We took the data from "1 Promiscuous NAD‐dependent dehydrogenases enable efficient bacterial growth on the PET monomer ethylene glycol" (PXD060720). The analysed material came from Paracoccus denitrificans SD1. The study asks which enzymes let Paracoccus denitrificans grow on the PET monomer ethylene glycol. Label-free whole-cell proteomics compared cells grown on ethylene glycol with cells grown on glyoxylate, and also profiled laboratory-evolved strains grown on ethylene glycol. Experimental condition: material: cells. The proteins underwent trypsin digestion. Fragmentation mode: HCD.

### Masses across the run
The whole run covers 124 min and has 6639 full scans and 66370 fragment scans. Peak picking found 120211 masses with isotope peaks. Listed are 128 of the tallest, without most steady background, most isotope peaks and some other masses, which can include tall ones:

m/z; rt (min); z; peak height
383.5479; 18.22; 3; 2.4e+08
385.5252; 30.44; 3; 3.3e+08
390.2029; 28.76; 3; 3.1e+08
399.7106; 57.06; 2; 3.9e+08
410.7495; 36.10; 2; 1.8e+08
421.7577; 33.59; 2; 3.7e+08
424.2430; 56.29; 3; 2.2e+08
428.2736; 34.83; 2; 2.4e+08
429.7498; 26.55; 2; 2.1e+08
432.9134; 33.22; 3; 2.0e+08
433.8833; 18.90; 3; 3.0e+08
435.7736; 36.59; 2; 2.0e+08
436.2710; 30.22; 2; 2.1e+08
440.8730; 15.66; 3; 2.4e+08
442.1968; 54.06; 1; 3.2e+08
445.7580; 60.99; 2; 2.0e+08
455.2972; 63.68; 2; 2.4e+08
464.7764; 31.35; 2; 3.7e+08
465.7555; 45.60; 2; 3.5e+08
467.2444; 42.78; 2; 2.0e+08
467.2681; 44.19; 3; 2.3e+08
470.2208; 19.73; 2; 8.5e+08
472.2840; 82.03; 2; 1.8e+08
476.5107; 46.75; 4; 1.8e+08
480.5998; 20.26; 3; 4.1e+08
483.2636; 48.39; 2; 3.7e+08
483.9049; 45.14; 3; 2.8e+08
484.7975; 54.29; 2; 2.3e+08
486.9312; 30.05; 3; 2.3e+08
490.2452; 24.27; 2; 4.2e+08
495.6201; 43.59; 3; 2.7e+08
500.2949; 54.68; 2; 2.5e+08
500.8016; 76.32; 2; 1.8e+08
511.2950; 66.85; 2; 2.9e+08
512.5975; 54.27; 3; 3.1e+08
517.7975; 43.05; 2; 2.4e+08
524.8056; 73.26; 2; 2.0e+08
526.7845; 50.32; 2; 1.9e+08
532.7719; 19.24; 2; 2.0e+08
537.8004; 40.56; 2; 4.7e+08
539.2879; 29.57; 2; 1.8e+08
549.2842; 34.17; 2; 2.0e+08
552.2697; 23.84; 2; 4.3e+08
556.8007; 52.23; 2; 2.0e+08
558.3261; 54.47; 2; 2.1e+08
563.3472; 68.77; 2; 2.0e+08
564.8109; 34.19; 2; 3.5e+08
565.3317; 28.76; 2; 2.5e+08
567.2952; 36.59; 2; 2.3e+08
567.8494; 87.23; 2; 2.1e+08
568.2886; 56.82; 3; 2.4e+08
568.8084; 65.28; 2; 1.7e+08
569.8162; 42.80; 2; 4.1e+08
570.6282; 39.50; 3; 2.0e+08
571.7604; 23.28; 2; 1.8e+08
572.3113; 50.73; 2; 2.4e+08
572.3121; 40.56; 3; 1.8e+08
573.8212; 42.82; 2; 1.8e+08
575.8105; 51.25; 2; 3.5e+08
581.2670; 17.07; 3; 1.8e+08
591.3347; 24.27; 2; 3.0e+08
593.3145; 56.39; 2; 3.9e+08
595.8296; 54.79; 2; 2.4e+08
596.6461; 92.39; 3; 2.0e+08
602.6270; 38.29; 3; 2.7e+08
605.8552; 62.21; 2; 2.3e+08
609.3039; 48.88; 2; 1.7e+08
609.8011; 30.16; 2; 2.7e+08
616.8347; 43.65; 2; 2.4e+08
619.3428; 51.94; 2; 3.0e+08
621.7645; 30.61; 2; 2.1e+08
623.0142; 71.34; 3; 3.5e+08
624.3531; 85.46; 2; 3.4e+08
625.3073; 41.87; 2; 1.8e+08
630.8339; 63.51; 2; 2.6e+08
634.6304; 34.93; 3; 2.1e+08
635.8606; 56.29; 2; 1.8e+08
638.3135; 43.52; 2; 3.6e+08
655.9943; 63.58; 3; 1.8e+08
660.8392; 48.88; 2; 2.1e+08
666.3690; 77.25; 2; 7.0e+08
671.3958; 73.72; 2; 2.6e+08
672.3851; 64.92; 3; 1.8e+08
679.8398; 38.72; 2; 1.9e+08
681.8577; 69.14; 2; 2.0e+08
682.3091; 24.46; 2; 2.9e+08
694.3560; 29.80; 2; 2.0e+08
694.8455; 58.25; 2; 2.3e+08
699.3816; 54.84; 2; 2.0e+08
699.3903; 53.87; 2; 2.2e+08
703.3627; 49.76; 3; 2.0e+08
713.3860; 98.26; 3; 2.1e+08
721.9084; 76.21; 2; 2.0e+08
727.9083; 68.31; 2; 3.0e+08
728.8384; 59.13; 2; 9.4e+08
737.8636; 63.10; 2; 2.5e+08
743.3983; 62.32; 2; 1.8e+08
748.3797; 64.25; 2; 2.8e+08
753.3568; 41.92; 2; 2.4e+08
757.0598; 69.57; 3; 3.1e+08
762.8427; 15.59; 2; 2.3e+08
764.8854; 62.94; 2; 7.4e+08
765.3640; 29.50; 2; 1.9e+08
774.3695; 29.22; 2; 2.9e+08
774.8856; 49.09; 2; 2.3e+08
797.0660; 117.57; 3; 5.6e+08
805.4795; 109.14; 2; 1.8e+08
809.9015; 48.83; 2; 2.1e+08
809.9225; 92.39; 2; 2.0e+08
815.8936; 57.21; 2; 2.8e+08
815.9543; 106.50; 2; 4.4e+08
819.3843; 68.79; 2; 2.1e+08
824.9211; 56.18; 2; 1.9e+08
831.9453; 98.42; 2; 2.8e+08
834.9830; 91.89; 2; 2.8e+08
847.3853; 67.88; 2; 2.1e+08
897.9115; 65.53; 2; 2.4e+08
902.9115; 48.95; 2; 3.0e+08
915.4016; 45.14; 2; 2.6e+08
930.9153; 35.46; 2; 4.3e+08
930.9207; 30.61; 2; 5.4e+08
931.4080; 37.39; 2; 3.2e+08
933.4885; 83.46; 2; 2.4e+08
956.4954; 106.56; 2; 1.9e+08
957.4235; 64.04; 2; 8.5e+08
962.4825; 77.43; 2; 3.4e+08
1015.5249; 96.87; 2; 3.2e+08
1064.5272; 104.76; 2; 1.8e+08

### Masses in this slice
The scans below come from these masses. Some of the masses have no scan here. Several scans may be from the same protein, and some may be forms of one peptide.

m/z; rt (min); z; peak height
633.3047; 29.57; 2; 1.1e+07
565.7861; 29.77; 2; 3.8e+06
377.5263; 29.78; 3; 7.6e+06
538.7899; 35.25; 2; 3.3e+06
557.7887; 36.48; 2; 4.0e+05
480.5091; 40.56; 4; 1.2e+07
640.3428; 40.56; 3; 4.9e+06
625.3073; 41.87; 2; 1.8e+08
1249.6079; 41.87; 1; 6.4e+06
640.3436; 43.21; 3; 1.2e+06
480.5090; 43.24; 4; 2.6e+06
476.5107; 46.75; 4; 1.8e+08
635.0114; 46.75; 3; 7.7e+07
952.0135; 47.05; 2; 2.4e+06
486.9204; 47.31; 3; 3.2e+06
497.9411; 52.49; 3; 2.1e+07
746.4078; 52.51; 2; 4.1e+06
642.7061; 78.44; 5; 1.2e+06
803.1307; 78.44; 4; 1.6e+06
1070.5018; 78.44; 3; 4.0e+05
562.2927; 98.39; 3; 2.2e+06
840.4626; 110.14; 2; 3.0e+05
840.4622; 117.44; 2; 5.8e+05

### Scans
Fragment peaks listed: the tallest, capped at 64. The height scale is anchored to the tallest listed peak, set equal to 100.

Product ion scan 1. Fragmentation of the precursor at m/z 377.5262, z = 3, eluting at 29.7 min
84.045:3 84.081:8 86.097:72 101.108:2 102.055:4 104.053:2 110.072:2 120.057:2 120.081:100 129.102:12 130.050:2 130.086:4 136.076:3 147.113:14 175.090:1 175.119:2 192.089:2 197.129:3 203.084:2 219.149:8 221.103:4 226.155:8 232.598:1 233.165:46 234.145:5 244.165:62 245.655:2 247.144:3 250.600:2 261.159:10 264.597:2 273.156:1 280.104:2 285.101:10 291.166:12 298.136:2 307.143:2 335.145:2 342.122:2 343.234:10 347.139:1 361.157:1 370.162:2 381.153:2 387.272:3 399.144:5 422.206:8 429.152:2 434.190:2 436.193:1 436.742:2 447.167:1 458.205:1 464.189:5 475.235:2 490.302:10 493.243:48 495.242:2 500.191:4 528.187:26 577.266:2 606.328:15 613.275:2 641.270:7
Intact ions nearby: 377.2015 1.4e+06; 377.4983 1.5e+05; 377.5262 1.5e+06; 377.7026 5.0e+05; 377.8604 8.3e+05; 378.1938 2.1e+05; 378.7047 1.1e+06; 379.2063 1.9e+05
Candidates: {"M[Oxidation]HGGEIFVPK": "99%"}
From: Polysaccharide biosynthesis protein CapD (Pden_0093, A1AY66)
Assignments:
m/z 120.081: Imm-F
m/z 86.097: Imm-L/I
m/z 244.165: y2
m/z 233.165: int(IF-CO)
m/z 528.187: b5
m/z 147.113: y1
m/z 129.102: y1-H2O
m/z 490.302: y4
m/z 343.234: y3
m/z 261.159: int(IF)
m/z 285.101: b2
m/z 226.155: y2-H2O
m/z 84.081: Imm-K-NH3
m/z 219.149: int(FV-CO)
m/z 641.270: b6
m/z 399.144: b4
m/z 464.189: b5-CH4SO
m/z 221.103: b2-CH4SO
m/z 102.055: Imm-E
m/z 500.191: a5
m/z 130.086: y1-NH3
m/z 84.045: Imm-E-H2O
m/z 197.129: int(VP)
m/z 247.144: int(FV)
m/z 342.122: b3
m/z 245.655: y4(2+)
m/z 264.597: b5(2+)
m/z 613.275: a6
m/z 104.053: Imm-M
m/z 110.072: Imm-H
m/z 101.108: Imm-K
m/z 381.153: int(HGGE)
m/z 335.145: b4-CH4SO

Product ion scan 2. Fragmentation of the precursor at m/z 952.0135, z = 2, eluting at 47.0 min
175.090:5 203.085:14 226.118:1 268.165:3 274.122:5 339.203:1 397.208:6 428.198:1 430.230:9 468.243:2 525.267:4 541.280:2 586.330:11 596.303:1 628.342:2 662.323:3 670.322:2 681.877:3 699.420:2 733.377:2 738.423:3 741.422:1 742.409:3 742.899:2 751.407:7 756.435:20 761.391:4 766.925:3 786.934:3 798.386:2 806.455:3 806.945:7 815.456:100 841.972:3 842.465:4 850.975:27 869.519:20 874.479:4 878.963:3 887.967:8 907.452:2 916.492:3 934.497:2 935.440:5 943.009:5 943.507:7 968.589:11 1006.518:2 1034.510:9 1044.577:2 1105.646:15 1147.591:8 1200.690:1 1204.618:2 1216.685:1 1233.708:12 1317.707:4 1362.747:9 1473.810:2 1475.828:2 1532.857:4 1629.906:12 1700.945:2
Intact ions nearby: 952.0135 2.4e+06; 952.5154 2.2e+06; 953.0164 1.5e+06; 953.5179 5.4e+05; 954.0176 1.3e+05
Candidates: {"AMAPGLEQHVIGIRPGEK": "99%"}
From: Polysaccharide biosynthesis protein CapD (Pden_0093, A1AY66)
Assignments:
m/z 815.456: y15(2+)
m/z 850.975: y16(2+)
m/z 756.435: y7
m/z 869.519: y8
m/z 1105.646: y10
m/z 203.085: b2
m/z 1629.906: y15
m/z 1233.708: y11
m/z 968.589: y9
m/z 586.330: y5
m/z 430.230: y4
m/z 1362.747: y12
m/z 1034.510: b10
m/z 1147.591: b11
m/z 806.945: y15-NH3(2+)
m/z 943.507: parent-NH3(2+)
m/z 397.208: int(PGLE)
m/z 935.440: b9
m/z 943.009: parent-H2O(2+)
m/z 175.090: a2
m/z 274.122: b3
m/z 1317.707: b13
m/z 525.267: int(PGLEQ)
m/z 842.465: y16-NH3(2+)
m/z 1532.857: y14
m/z 662.323: int(PGLEQH)
m/z 806.455: y15-H2O(2+)
m/z 841.972: y16-H2O(2+)
m/z 916.492: y17(2+)
m/z 681.877: y12(2+)
m/z 766.925: y14(2+)
m/z 738.423: y13(2+)
m/z 268.165: int(PGL)
m/z 878.963: b17(2+)
m/z 699.420: y6
m/z 1473.810: b14
m/z 541.280: b6
m/z 1006.518: a10
m/z 798.386: b8
m/z 670.322: b7
m/z 1475.828: y13
m/z 1700.945: y16
m/z 1204.618: b12
m/z 428.198: b5
m/z 1216.685: y11-NH3
m/z 339.203: int(APGL)
m/z 226.118: int(APG)

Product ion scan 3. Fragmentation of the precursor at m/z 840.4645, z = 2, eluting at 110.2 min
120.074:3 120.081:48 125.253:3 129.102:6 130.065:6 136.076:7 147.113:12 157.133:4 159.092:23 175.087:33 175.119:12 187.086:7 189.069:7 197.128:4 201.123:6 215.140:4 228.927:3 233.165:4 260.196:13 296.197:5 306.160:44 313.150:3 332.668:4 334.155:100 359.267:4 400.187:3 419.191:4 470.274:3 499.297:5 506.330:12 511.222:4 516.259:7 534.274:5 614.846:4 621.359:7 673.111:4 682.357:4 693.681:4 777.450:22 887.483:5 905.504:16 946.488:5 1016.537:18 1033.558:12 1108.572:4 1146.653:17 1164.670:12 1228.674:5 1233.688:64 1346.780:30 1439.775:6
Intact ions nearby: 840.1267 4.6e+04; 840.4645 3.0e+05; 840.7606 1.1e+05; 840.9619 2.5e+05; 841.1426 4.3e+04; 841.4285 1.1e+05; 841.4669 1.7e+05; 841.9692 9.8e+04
Candidates: {"FWISLQQGVDFVLK": "99%"}
From: Polysaccharide biosynthesis protein CapD (Pden_0093, A1AY66)
Assignments:
m/z 334.155: b2
m/z 1233.688: y11
m/z 120.081: Imm-F
m/z 306.160: a2
m/z 1346.780: y12
m/z 159.092: Imm-W
m/z 777.450: y7
m/z 1016.537: y9-NH3
m/z 1146.653: y10
m/z 905.504: y8
m/z 260.196: y2
m/z 506.330: y4
m/z 1033.558: y9
m/z 147.113: y1
m/z 621.359: y5
m/z 516.259: b4-H2O
m/z 201.123: int(IS)
m/z 129.102: y1-H2O
m/z 534.274: b4
m/z 887.483: y8-H2O
m/z 359.267: y3
m/z 419.191: int(GVDF)

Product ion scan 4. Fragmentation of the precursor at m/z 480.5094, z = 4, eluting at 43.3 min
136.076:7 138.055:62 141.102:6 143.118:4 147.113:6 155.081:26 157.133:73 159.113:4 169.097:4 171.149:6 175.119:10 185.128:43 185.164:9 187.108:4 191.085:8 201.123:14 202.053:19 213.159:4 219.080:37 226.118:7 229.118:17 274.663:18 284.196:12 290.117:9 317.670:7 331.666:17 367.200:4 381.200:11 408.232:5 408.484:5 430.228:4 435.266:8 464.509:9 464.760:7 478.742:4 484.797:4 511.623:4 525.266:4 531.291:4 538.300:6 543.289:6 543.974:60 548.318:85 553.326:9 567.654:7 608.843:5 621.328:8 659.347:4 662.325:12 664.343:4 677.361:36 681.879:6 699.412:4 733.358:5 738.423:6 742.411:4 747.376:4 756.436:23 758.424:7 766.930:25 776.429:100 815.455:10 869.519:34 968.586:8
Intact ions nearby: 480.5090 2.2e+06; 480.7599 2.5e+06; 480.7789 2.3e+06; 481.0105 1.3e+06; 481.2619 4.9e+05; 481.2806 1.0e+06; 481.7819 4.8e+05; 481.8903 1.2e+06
Compared with scan 2, this peptide measures about 16.00 Da heavier. Recurring here: that scan's y6, y7, y8, y9, y12(2+), y13(2+), y14(2+) and y15(2+). Moved by the same mass: scan 2's b2 to 219.080, b3 to 290.117.
Candidates: {"AM[Oxidation]APGLEQHVIGIRPGEK": "99%"}
From: Polysaccharide biosynthesis protein CapD (Pden_0093, A1AY66)
Assignments:
m/z 543.974: y15(3+)
m/z 219.080: b2
m/z 869.519: y8
m/z 155.081: b2-CH4SO
m/z 766.930: y14(2+)
m/z 756.436: y7
m/z 662.325: int(PGLEQH)
m/z 815.455: y15(2+)
m/z 553.326: y10(2+)
m/z 290.117: b3
m/z 464.509: parent-CH4SO(4+)
m/z 968.586: y9
m/z 435.266: y8(2+)
m/z 191.085: a2
m/z 567.654: y16(3+)
m/z 464.760: parent-CH4SO(4+) M+1
m/z 226.118: b3-CH4SO
m/z 681.879: y12(2+)
m/z 147.113: y1
m/z 738.423: y13(2+)
m/z 408.484: y15(4+) M+1
m/z 408.232: y15(4+)
m/z 608.843: y11-NH3(2+)
m/z 699.412: y6
m/z 484.797: y9(2+)
m/z 430.228: y4
m/z 511.623: y14(3+)
m/z 525.266: int(PGLEQ)
Likely interfering peptide: AIVEPYIR, 2+, precursor 480.78. Ions: y1 175.119, b2 185.128, b3 284.196, y4 548.318, y5 677.361, y6 776.429

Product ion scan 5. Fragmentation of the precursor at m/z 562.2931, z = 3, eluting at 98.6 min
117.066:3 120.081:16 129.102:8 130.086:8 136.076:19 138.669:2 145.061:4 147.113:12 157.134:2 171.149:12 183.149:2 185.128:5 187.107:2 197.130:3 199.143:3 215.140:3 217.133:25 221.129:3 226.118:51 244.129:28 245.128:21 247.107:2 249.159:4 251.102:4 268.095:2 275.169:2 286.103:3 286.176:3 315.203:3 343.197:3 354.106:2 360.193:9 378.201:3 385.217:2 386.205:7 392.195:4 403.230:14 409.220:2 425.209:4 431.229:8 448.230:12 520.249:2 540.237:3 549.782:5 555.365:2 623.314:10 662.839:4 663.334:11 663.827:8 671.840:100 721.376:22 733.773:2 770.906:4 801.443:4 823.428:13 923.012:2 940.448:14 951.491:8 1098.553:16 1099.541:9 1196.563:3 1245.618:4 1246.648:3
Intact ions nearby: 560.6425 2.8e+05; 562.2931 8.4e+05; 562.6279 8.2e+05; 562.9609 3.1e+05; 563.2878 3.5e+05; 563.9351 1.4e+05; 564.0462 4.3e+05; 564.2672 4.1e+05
Candidates: {"GSVVPFFQGLIDQGAK, carrying a sodium ion in place of a proton (+21.982 Da) at an undetermined site": "90%"}
From: Polysaccharide biosynthesis protein CapD (Pden_0093, A1AY66)
Assignments:
m/z 671.840: y12(2+)
m/z 226.118: b3-H2O
m/z 244.129: b3
m/z 217.133: int(PF-CO)
m/z 721.376: y13(2+)
m/z 245.128: int(PF)
m/z 120.081: Imm-F
m/z 1098.553: y10
m/z 403.230: y4
m/z 823.428: y8
m/z 171.149: int(VV-CO)
m/z 147.113: y1
m/z 663.334: y12-NH3(2+)
m/z 623.314: y11(2+)
m/z 130.086: y1-NH3
m/z 129.102: y1-H2O
m/z 951.491: y9
m/z 386.205: y4-NH3
m/z 549.782: y10(2+)
m/z 392.195: int(PFF)
m/z 251.102: int(ID[Cation:Na])
m/z 1245.618: y11
m/z 662.839: y12-H2O(2+)
m/z 145.061: b2
m/z 770.906: y14(2+)
m/z 315.203: a4
m/z 540.237: y5
m/z 286.176: int(SVV)
m/z 117.066: a2
m/z 197.130: int(VP)
m/z 343.197: b4
m/z 199.143: int(VV)
m/z 275.169: y3
m/z 385.217: y4-H2O
m/z 187.107: int(SV)

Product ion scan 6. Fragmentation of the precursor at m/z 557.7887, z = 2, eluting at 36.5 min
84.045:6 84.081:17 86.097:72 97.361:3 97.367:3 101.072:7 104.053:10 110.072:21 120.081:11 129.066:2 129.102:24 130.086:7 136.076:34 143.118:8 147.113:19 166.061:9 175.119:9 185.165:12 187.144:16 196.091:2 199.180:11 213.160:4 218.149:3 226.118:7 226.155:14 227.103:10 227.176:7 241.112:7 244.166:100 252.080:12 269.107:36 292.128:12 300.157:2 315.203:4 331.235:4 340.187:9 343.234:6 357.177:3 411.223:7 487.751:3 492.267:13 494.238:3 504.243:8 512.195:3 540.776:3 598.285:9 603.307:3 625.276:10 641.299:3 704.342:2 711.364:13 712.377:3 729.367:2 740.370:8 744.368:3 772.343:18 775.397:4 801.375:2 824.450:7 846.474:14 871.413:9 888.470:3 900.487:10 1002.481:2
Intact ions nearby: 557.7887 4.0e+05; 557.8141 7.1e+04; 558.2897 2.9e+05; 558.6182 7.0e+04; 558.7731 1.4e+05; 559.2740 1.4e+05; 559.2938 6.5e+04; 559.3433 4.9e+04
Relative to scan 1, the neutral mass is about 15.99 Da lighter. The peaks in common include scan 1's y1, y2 and y3. Shifted by that mass: that scan's b2 to 269.107, b5 to 512.195, b6 to 625.276.
Candidates: {"MHGGEIFVPK": "99%"}
From: Polysaccharide biosynthesis protein CapD (Pden_0093, A1AY66)
Assignments:
m/z 244.166: y2
m/z 86.097: Imm-L/I
m/z 269.107: b2
m/z 129.102: y1-H2O
m/z 110.072: Imm-H
m/z 147.113: y1
m/z 772.343: b7
m/z 84.081: Imm-K-NH3
m/z 226.155: y2-H2O
m/z 846.474: y8
m/z 492.267: y9(2+)
m/z 120.081: Imm-F
m/z 625.276: b6
m/z 104.053: Imm-M
m/z 871.413: b8
m/z 241.112: a2
m/z 130.086: y1-NH3
m/z 84.045: Imm-E-H2O
m/z 343.234: y3
m/z 512.195: b5
m/z 357.177: int(GGEI)
m/z 300.157: int(GEI)

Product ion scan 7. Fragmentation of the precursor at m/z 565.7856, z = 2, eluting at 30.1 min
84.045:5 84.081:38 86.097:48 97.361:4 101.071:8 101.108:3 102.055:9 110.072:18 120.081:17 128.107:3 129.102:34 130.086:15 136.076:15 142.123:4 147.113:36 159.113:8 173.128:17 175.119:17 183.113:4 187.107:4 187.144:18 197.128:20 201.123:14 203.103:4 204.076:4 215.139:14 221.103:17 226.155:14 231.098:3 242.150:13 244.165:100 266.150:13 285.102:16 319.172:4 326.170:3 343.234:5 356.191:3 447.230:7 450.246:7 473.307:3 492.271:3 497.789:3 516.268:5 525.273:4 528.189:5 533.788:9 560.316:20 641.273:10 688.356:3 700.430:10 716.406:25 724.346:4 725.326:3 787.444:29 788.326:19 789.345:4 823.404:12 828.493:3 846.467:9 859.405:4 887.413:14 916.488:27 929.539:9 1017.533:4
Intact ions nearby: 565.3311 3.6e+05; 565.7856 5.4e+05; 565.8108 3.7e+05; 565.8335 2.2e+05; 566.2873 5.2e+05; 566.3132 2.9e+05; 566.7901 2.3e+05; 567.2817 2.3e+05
The same neutral mass as scan 1, in a different charge state and at about the same time. Recurring here: that scan's b2, b5, b6, y1, y2 and y3.
Candidates: {"M[Oxidation]HGGEIFVPK": "99%"}
From: Polysaccharide biosynthesis protein CapD (Pden_0093, A1AY66)
Assignments:
m/z 244.165: y2
m/z 86.097: Imm-L/I
m/z 84.081: Imm-K-NH3
m/z 147.113: y1
m/z 129.102: y1-H2O
m/z 110.072: Imm-H
m/z 221.103: b2-CH4SO
m/z 120.081: Imm-F
m/z 285.102: b2
m/z 130.086: y1-NH3
m/z 887.413: b8
m/z 226.155: y2-H2O
m/z 823.404: b8-CH4SO
m/z 641.273: b6
m/z 846.467: y8
m/z 533.788: parent-CH4SO(2+)
m/z 102.055: Imm-E
m/z 528.189: b5
m/z 343.234: y3
m/z 84.045: Imm-E-H2O
m/z 724.346: b7-CH4SO
m/z 101.108: Imm-K
m/z 492.271: y9(2+)

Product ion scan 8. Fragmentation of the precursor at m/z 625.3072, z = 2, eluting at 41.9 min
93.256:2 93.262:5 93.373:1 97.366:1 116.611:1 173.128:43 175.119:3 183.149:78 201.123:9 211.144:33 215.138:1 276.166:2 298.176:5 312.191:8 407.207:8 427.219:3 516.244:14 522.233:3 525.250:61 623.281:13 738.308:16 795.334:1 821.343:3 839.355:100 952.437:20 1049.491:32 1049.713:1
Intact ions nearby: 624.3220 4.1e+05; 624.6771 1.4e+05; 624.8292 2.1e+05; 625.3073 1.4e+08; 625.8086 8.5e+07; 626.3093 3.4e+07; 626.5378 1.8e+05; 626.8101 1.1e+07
Candidates: {"SLPITDTDMTR": "99%"}
From: Polysaccharide biosynthesis protein CapD (Pden_0093, A1AY66)
Assignments:
m/z 839.355: y7
m/z 183.149: int(LP-CO)
m/z 525.250: y9(2+)
m/z 173.128: a2
m/z 211.144: int(LP)
m/z 1049.491: y9
m/z 952.437: y8
m/z 738.308: y6
m/z 516.244: y9-H2O(2+)
m/z 623.281: y5
m/z 201.123: b2
m/z 407.207: y3
m/z 312.191: int(PIT)
m/z 298.176: b3
m/z 175.119: y1
m/z 427.219: int(PITD)
m/z 821.343: y7-H2O
m/z 522.233: y4
m/z 276.166: y2
m/z 215.138: int(IT)

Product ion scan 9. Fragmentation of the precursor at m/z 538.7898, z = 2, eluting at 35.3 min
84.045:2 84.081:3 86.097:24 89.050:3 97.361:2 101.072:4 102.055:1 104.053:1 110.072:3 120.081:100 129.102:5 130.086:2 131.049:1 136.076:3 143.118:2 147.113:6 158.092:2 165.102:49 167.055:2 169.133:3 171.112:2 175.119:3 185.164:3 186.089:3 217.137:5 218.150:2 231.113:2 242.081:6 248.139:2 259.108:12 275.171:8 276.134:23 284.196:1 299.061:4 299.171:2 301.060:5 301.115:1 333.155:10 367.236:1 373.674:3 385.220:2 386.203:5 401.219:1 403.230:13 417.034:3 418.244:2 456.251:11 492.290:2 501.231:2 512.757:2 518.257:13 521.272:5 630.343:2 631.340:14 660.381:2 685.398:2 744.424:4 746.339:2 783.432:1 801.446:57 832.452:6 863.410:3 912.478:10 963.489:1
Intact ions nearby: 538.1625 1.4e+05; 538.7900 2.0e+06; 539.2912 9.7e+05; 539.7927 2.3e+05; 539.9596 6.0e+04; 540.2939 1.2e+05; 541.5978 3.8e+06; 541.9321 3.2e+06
Relative to scan 5, this peptide measures about 608.29 Da lighter. Recurring here: scan 5's y1, y3 and y4.
Candidates: {"FQGLIDQGAK": "99%"}
From: Polysaccharide biosynthesis protein CapD (Pden_0093, A1AY66)
Assignments:
m/z 120.081: Imm-F
m/z 801.446: y8
m/z 86.097: Imm-L/I
m/z 276.134: b2
m/z 631.340: y6
m/z 518.257: y5
m/z 403.230: y4
m/z 259.108: b2-NH3
m/z 456.251: y9-H2O(2+)
m/z 333.155: b3
m/z 912.478: y9-NH3
m/z 275.171: y3
m/z 147.113: y1
m/z 386.203: y4-NH3
m/z 129.102: y1-H2O
m/z 744.424: y7
m/z 101.072: Imm-Q
m/z 186.089: int(QG)
m/z 84.081: Imm-K-NH3
m/z 248.139: a2
m/z 171.112: int(GL)
m/z 143.118: int(GL-CO)
m/z 84.045: Imm-Q-NH3
m/z 385.220: y4-H2O
m/z 130.086: y1-NH3
m/z 158.092: int(QG-CO)
m/z 299.171: int(QGL)
m/z 501.231: y5-NH3
m/z 218.150: y2
m/z 284.196: int(GLI)
m/z 301.115: int(DQG)
m/z 783.432: y8-H2O

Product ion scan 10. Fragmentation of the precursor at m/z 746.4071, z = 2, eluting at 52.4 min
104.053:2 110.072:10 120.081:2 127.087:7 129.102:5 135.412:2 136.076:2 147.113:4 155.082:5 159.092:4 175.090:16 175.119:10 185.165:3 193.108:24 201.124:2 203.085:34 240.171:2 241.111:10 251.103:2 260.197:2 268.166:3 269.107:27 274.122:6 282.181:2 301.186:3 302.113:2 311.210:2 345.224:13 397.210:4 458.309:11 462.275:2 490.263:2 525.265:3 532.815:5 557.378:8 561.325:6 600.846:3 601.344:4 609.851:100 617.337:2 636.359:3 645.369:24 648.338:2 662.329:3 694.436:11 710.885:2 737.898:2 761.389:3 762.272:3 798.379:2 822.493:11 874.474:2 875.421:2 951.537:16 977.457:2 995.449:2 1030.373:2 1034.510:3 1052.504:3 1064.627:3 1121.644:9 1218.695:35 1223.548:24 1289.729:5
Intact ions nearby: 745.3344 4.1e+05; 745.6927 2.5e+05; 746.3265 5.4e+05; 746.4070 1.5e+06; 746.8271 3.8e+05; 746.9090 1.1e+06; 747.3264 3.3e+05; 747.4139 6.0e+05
Against scan 2, this peptide measures about 411.21 Da lighter. Recurring here: that scan's b2, b3, b8 and b10. Moved by the same mass: scan 2's y5 to 175.119 (y1 here), y7 to 345.224 (y3 here), y8 to 458.309 (y4 here), y9 to 557.378 (y5 here), y10 to 694.436 (y6 here).
Candidates: {"AMAPGLEQHVIGIR": "99%"}
From: Polysaccharide biosynthesis protein CapD (Pden_0093, A1AY66)
Assignments:
m/z 609.851: y11(2+)
m/z 1218.695: y11
m/z 203.085: b2
m/z 645.369: y12(2+)
m/z 175.090: a2
m/z 951.537: y8
m/z 345.224: y3
m/z 694.436: y6
m/z 822.493: y7
m/z 458.309: y4
m/z 110.072: Imm-H
m/z 175.119: y1
m/z 1121.644: y10
m/z 557.378: y5
m/z 127.087: int(PG-CO)
m/z 561.325: y10(2+)
m/z 274.122: b3
m/z 155.082: int(PG)
m/z 532.815: y9(2+)
m/z 1289.729: y12
m/z 601.344: y11-NH3(2+)
m/z 397.210: int(PGLE)
m/z 268.166: int(PGL)
m/z 600.846: y11-H2O(2+)
m/z 636.359: y12-H2O(2+)
m/z 525.265: int(PGLEQ)
m/z 662.329: int(PGLEQH)
m/z 1064.627: y9
m/z 1034.510: b10
m/z 798.379: b8
m/z 104.053: Imm-M
m/z 737.898: parent-NH3(2+)
m/z 710.885: y13(2+)

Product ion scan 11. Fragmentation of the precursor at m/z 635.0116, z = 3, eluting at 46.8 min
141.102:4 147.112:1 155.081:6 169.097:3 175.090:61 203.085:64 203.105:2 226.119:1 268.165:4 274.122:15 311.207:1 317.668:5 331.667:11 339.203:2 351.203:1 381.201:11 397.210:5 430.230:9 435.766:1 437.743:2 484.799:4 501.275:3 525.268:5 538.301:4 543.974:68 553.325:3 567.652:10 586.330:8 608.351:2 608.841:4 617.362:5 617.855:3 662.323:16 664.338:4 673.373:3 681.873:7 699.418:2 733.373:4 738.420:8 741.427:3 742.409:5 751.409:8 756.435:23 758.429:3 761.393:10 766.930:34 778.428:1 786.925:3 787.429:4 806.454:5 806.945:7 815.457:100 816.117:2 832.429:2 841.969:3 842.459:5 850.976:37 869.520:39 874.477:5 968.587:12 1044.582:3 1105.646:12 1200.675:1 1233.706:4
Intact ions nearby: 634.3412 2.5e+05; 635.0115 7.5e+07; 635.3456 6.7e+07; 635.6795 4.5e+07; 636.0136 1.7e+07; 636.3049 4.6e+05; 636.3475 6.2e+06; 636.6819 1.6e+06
The same neutral mass as scan 2, in a different charge state and at about the same time. Recurring here: that scan's y9, y10, y11, y12(2+), y13(2+), y14(2+), y15(2+) and y16(2+).
Candidates: {"AMAPGLEQHVIGIRPGEK": "99%"}
From: Polysaccharide biosynthesis protein CapD (Pden_0093, A1AY66)
Assignments:
m/z 815.457: y15(2+)
m/z 543.974: y15(3+)
m/z 203.085: b2
m/z 175.090: a2
m/z 869.520: y8
m/z 850.976: y16(2+)
m/z 766.930: y14(2+)
m/z 756.435: y7
m/z 662.323: int(PGLEQH)
m/z 274.122: b3
m/z 1105.646: y10
m/z 968.587: y9
m/z 567.652: y16(3+)
m/z 430.230: y4
m/z 738.420: y13(2+)
m/z 586.330: y5
m/z 806.945: y15-NH3(2+)
m/z 681.873: y12(2+)
m/z 155.081: int(PG)
m/z 525.268: int(PGLEQ)
m/z 397.210: int(PGLE)
m/z 842.459: y16-NH3(2+)
m/z 806.454: y15-H2O(2+)
m/z 617.362: y11(2+)
m/z 1233.706: y11
m/z 608.841: y11-NH3(2+)
m/z 141.102: int(AP-CO)
m/z 484.799: y9(2+)
m/z 268.165: int(PGL)
m/z 841.969: y16-H2O(2+)
m/z 169.097: int(AP)
m/z 553.325: y10(2+)
m/z 608.351: y11-H2O(2+)
m/z 339.203: int(APGL)
m/z 699.418: y6
m/z 226.119: int(APG)
m/z 147.112: y1

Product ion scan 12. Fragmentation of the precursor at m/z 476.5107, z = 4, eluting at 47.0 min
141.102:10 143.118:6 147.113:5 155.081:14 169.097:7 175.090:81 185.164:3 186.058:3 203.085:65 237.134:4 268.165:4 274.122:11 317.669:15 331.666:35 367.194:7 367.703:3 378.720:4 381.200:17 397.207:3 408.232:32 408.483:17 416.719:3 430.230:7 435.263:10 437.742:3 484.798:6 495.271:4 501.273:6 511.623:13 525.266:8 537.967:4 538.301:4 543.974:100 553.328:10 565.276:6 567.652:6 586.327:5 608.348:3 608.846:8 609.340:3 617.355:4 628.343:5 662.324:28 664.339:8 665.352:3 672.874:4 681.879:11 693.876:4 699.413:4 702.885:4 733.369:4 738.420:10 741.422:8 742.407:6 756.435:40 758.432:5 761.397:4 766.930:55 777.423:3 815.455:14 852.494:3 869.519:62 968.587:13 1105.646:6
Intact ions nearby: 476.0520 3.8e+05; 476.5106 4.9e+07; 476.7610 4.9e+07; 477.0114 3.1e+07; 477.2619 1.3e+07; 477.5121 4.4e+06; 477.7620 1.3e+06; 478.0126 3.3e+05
Same neutral mass as scan 11, in a different charge state and at about the same time. The peaks in common include that scan's y10(2+), y11(2+), y12(2+), y13(2+), y14(2+), y15(2+), y15(3+) and y16(3+).
Candidates: {"AMAPGLEQHVIGIRPGEK": "99%"}
From: Polysaccharide biosynthesis protein CapD (Pden_0093, A1AY66)
Assignments:
m/z 543.974: y15(3+)
m/z 175.090: a2
m/z 203.085: b2
m/z 869.519: y8
m/z 766.930: y14(2+)
m/z 756.435: y7
m/z 408.232: y15(4+)
m/z 662.324: int(PGLEQH)
m/z 408.483: y15(4+) M+1
m/z 815.455: y15(2+)
m/z 155.081: int(PG)
m/z 511.623: y14(3+)
m/z 968.587: y9
m/z 274.122: b3
m/z 681.879: y12(2+)
m/z 553.328: y10(2+)
m/z 435.263: y8(2+)
m/z 141.102: int(AP-CO)
m/z 738.420: y13(2+)
m/z 525.266: int(PGLEQ)
m/z 608.846: y11-NH3(2+)
m/z 169.097: int(AP)
m/z 430.230: y4
m/z 1105.646: y10
m/z 567.652: y16(3+)
m/z 484.798: y9(2+)
m/z 586.327: y5
m/z 147.113: y1
m/z 672.874: y12-H2O(2+)
m/z 268.165: int(PGL)
m/z 617.355: y11(2+)
m/z 237.134: int(HV)
m/z 378.720: y7(2+)
m/z 699.413: y6
m/z 397.207: int(PGLE)
m/z 777.423: b15-NH3(2+)
m/z 852.494: y8-NH3
m/z 608.348: y11-H2O(2+)

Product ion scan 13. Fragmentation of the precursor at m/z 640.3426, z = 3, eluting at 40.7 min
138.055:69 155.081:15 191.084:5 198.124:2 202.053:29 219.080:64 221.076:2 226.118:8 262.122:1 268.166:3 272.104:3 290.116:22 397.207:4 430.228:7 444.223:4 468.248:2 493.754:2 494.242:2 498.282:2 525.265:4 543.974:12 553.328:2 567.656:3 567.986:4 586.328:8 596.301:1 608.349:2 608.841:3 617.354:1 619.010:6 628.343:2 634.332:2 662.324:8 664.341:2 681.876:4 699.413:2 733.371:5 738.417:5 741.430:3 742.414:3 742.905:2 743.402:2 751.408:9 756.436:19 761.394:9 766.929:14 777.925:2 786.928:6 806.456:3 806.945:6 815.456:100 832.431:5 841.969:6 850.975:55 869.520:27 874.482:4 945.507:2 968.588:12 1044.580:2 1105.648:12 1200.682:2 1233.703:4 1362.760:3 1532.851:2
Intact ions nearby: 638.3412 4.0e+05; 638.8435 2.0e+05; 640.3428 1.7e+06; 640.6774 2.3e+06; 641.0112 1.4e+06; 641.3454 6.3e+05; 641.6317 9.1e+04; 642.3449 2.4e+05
The same neutral mass as scan 4, at another charge, but 3 min earlier. Recurring here: that scan's y9, y10(2+), y12(2+), y13(2+), y14(2+), y15(2+), y15(3+) and y16(3+).
Candidates: {"AM[Oxidation]APGLEQHVIGIRPGEK": "99%"}
From: Polysaccharide biosynthesis protein CapD (Pden_0093, A1AY66)
Assignments:
m/z 815.456: y15(2+)
m/z 219.080: b2
m/z 850.975: y16(2+)
m/z 869.520: y8
m/z 290.116: b3
m/z 756.436: y7
m/z 155.081: b2-CH4SO
m/z 766.929: y14(2+)
m/z 968.588: y9
m/z 1105.648: y10
m/z 543.974: y15(3+)
m/z 586.328: y5
m/z 662.324: int(PGLEQH)
m/z 226.118: b3-CH4SO
m/z 430.228: y4
m/z 841.969: y16-H2O(2+)
m/z 619.010: parent-CH4SO(3+)
m/z 806.945: y15-NH3(2+)
m/z 191.084: a2
m/z 738.417: y13(2+)
m/z 1233.703: y11
m/z 681.876: y12(2+)
m/z 525.265: int(PGLEQ)
m/z 397.207: int(PGLE)
m/z 567.986: y16(3+) M+1
m/z 567.656: y16(3+)
m/z 268.166: int(PGL)
m/z 806.456: y15-H2O(2+)
m/z 272.104: b3-H2O
m/z 608.841: y11-NH3(2+)
m/z 553.328: y10(2+)
m/z 699.413: y6
m/z 634.332: parent-H2O(3+)
m/z 1532.851: y14
m/z 608.349: y11-H2O(2+)
m/z 262.122: a3
m/z 617.354: y11(2+)

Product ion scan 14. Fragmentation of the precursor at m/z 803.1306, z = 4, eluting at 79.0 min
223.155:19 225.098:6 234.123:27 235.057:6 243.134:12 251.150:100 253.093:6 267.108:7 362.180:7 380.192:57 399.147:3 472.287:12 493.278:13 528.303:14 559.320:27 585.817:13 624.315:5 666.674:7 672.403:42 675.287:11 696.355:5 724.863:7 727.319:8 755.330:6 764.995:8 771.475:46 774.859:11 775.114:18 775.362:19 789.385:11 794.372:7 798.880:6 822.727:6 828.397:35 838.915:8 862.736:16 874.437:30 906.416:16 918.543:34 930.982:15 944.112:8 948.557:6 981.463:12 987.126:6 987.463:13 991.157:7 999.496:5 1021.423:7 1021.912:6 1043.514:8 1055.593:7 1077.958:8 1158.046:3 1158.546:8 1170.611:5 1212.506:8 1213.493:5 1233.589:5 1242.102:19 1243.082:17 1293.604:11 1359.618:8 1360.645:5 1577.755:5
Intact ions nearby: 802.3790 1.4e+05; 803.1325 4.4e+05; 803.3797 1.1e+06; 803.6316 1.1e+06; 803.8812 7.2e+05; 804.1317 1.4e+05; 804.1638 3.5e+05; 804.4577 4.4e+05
Candidates: {"LHEIMCPADDSHLAVEYDDHFVLSPSIR": "90%"}
From: Polysaccharide biosynthesis protein CapD (Pden_0093, A1AY66)
Assignments:
m/z 251.150: b2
m/z 380.192: b3
m/z 771.475: y7
m/z 672.403: y6
m/z 828.397: y22(3+)
m/z 918.543: y8
m/z 874.437: y15(2+)
m/z 559.320: y5
m/z 1242.102: y22(2+)
m/z 223.155: a2
m/z 775.362: y27(4+) M+2
m/z 775.114: y27(4+) M+1
m/z 862.736: y23(3+)
m/z 906.416: y24(3+)
m/z 930.982: y16(2+)
m/z 528.303: y9(2+)
m/z 493.278: b4
m/z 987.463: y26(3+) M+1
m/z 585.817: y10(2+)
m/z 472.287: y4
m/z 243.134: int(EI)
m/z 675.287: b12(2+)
m/z 774.859: y27(4+)
m/z 789.385: y13(2+)
m/z 1293.604: y23(2+)
m/z 944.112: y25(3+)
m/z 1212.506: b11
m/z 1077.958: b19(2+)
m/z 727.319: b6
m/z 1158.546: y20(2+) M+1
m/z 838.915: y14(2+)
m/z 666.674: y17(3+)
m/z 724.863: y12(2+)
m/z 267.108: int(HE)
m/z 1055.593: y9
m/z 362.180: b3-H2O
m/z 253.093: int(DH)
m/z 798.880: parent-NH3(4+)
m/z 225.098: int(SH)
m/z 987.126: y26(3+)
m/z 235.057: int(MC)
m/z 624.315: b5
m/z 999.496: y17(2+)
m/z 1170.611: y10
m/z 1233.589: y22-NH3(2+)
m/z 1577.755: y13
m/z 1158.046: y20(2+)

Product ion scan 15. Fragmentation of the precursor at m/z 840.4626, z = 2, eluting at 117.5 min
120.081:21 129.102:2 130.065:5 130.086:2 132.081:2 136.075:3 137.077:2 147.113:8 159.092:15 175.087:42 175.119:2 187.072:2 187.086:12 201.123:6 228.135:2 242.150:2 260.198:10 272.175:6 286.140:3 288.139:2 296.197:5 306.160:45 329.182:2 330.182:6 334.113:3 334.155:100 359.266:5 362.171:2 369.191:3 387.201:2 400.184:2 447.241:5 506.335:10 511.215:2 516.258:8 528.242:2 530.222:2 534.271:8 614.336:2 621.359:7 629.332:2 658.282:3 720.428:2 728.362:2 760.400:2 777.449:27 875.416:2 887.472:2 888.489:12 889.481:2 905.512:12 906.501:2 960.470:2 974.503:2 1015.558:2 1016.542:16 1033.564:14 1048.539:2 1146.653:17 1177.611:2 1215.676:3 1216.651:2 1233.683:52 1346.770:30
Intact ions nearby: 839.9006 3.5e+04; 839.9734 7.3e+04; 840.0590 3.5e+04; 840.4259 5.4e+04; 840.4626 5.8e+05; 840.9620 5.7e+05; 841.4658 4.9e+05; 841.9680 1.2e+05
The same precursor as scan 3, but 7 min later. Recurring here: that scan's y4, y5, y7, y8, y9, y10, y11 and y12.
Candidates: {"FWISLQQGVDFVLK": "99%"}
From: Polysaccharide biosynthesis protein CapD (Pden_0093, A1AY66)
Assignments:
m/z 334.155: b2
m/z 1233.683: y11
m/z 306.160: a2
m/z 1346.770: y12
m/z 777.449: y7
m/z 120.081: Imm-F
m/z 1146.653: y10
m/z 1016.542: y9-NH3
m/z 159.092: Imm-W
m/z 1033.564: y9
m/z 888.489: y8-NH3
m/z 905.512: y8
m/z 260.198: y2
m/z 506.335: y4
m/z 516.258: b4-H2O
m/z 534.271: b4
m/z 147.113: y1
m/z 621.359: y5
m/z 201.123: int(IS)
m/z 447.241: b3
m/z 359.266: y3
m/z 369.191: int(WIS-H2O)
m/z 1215.676: y11-H2O
m/z 1216.651: y11-NH3
m/z 1015.558: y9-H2O
m/z 129.102: y1-H2O
m/z 329.182: int(SLQ)
m/z 242.150: int(LQ)
m/z 387.201: int(WIS)
m/z 362.171: int(VDF)
m/z 720.428: y6
m/z 130.086: y1-NH3
m/z 400.184: int(QGVD)

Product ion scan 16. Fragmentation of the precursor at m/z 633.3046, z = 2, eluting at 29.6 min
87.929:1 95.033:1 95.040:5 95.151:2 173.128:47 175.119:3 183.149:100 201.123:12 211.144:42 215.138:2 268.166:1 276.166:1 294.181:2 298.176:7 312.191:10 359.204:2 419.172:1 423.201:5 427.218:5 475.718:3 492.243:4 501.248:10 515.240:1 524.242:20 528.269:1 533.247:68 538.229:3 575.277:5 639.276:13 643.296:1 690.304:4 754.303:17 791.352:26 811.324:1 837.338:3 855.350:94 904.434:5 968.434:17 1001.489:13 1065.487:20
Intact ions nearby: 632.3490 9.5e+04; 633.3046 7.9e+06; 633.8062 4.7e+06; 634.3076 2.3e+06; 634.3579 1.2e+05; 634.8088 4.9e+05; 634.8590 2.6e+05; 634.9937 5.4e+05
Relative to scan 8, the neutral mass is about 15.99 Da heavier. The peaks in common include scan 8's b2, b3, y1 and y2. Moved by the same mass: that scan's y3 to 423.201, y4 to 538.229, y5 to 639.276, y6 to 754.303, y7 to 855.350.
Candidates: {"SLPITDTDM[Oxidation]TR": "99%"}
From: Polysaccharide biosynthesis protein CapD (Pden_0093, A1AY66)
Assignments:
m/z 183.149: int(LP-CO)
m/z 855.350: y7
m/z 533.247: y9(2+)
m/z 173.128: a2
m/z 211.144: int(LP)
m/z 791.352: y7-CH4SO
m/z 1065.487: y9
m/z 524.242: y9-H2O(2+)
m/z 754.303: y6
m/z 968.434: y8
m/z 639.276: y5
m/z 1001.489: y9-CH4SO
m/z 201.123: b2
m/z 312.191: int(PIT)
m/z 501.248: y9-CH4SO(2+)
m/z 298.176: b3
m/z 904.434: y8-CH4SO
m/z 423.201: y3
m/z 427.218: int(PITD)
m/z 575.277: y5-CH4SO
m/z 690.304: y6-CH4SO
m/z 538.229: y4
m/z 837.338: y7-H2O
m/z 175.119: y1
m/z 475.718: y8-H2O(2+)
m/z 215.138: int(IT)
m/z 294.181: int(PIT-H2O)
m/z 359.204: y3-CH4SO
m/z 419.172: y7-H2O(2+)
m/z 276.166: y2
m/z 643.296: int(PITDTD)
m/z 528.269: int(PITDT)

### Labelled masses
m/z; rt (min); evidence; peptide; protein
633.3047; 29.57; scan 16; SLPITDTDM[Oxidation]TR; Polysaccharide biosynthesis protein CapD (A1AY66)
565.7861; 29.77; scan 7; M[Oxidation]HGGEIFVPK; Polysaccharide biosynthesis protein CapD (A1AY66)
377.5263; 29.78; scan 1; M[Oxidation]HGGEIFVPK; Polysaccharide biosynthesis protein CapD (A1AY66)
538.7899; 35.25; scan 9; FQGLIDQGAK; Polysaccharide biosynthesis protein CapD (A1AY66)
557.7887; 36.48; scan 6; MHGGEIFVPK; Polysaccharide biosynthesis protein CapD (A1AY66)
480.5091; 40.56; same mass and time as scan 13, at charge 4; AM[Oxidation]APGLEQHVIGIRPGEK; Polysaccharide biosynthesis protein CapD (A1AY66)
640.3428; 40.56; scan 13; AM[Oxidation]APGLEQHVIGIRPGEK; Polysaccharide biosynthesis protein CapD (A1AY66)
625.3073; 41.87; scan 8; SLPITDTDMTR; Polysaccharide biosynthesis protein CapD (A1AY66)
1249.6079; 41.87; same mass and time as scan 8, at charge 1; SLPITDTDMTR; Polysaccharide biosynthesis protein CapD (A1AY66)
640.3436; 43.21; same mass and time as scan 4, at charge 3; AM[Oxidation]APGLEQHVIGIRPGEK; Polysaccharide biosynthesis protein CapD (A1AY66)
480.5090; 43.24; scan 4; AM[Oxidation]APGLEQHVIGIRPGEK; Polysaccharide biosynthesis protein CapD (A1AY66)
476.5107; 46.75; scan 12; AMAPGLEQHVIGIRPGEK; Polysaccharide biosynthesis protein CapD (A1AY66)
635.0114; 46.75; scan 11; AMAPGLEQHVIGIRPGEK; Polysaccharide biosynthesis protein CapD (A1AY66)
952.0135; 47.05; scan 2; AMAPGLEQHVIGIRPGEK; Polysaccharide biosynthesis protein CapD (A1AY66)
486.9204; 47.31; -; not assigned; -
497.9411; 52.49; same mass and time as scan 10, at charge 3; AMAPGLEQHVIGIR; Polysaccharide biosynthesis protein CapD (A1AY66)
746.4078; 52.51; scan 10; AMAPGLEQHVIGIR; Polysaccharide biosynthesis protein CapD (A1AY66)
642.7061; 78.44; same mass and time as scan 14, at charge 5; LHEIMCPADDSHLAVEYDDHFVLSPSIR; Polysaccharide biosynthesis protein CapD (A1AY66)
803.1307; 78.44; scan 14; LHEIMCPADDSHLAVEYDDHFVLSPSIR; Polysaccharide biosynthesis protein CapD (A1AY66)
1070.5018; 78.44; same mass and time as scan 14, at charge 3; LHEIMCPADDSHLAVEYDDHFVLSPSIR; Polysaccharide biosynthesis protein CapD (A1AY66)
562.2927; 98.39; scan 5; GSVVPFFQGLIDQGAK + a sodium ion in place of a proton (+21.982 Da) (site open); Polysaccharide biosynthesis protein CapD (A1AY66)
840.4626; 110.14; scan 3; FWISLQQGVDFVLK; Polysaccharide biosynthesis protein CapD (A1AY66)
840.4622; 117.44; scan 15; FWISLQQGVDFVLK; Polysaccharide biosynthesis protein CapD (A1AY66)

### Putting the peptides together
- Scans 1, 2, 3, 4, 5, 6, 7, 8, 9, 10, 11, 12, 13, 14, 15 and 16: 8 peptides of Polysaccharide biosynthesis protein CapD (Pden_0093, A1AY66). These scans cover residues 173-213, 218-227 and 239-284 of its 333 residues.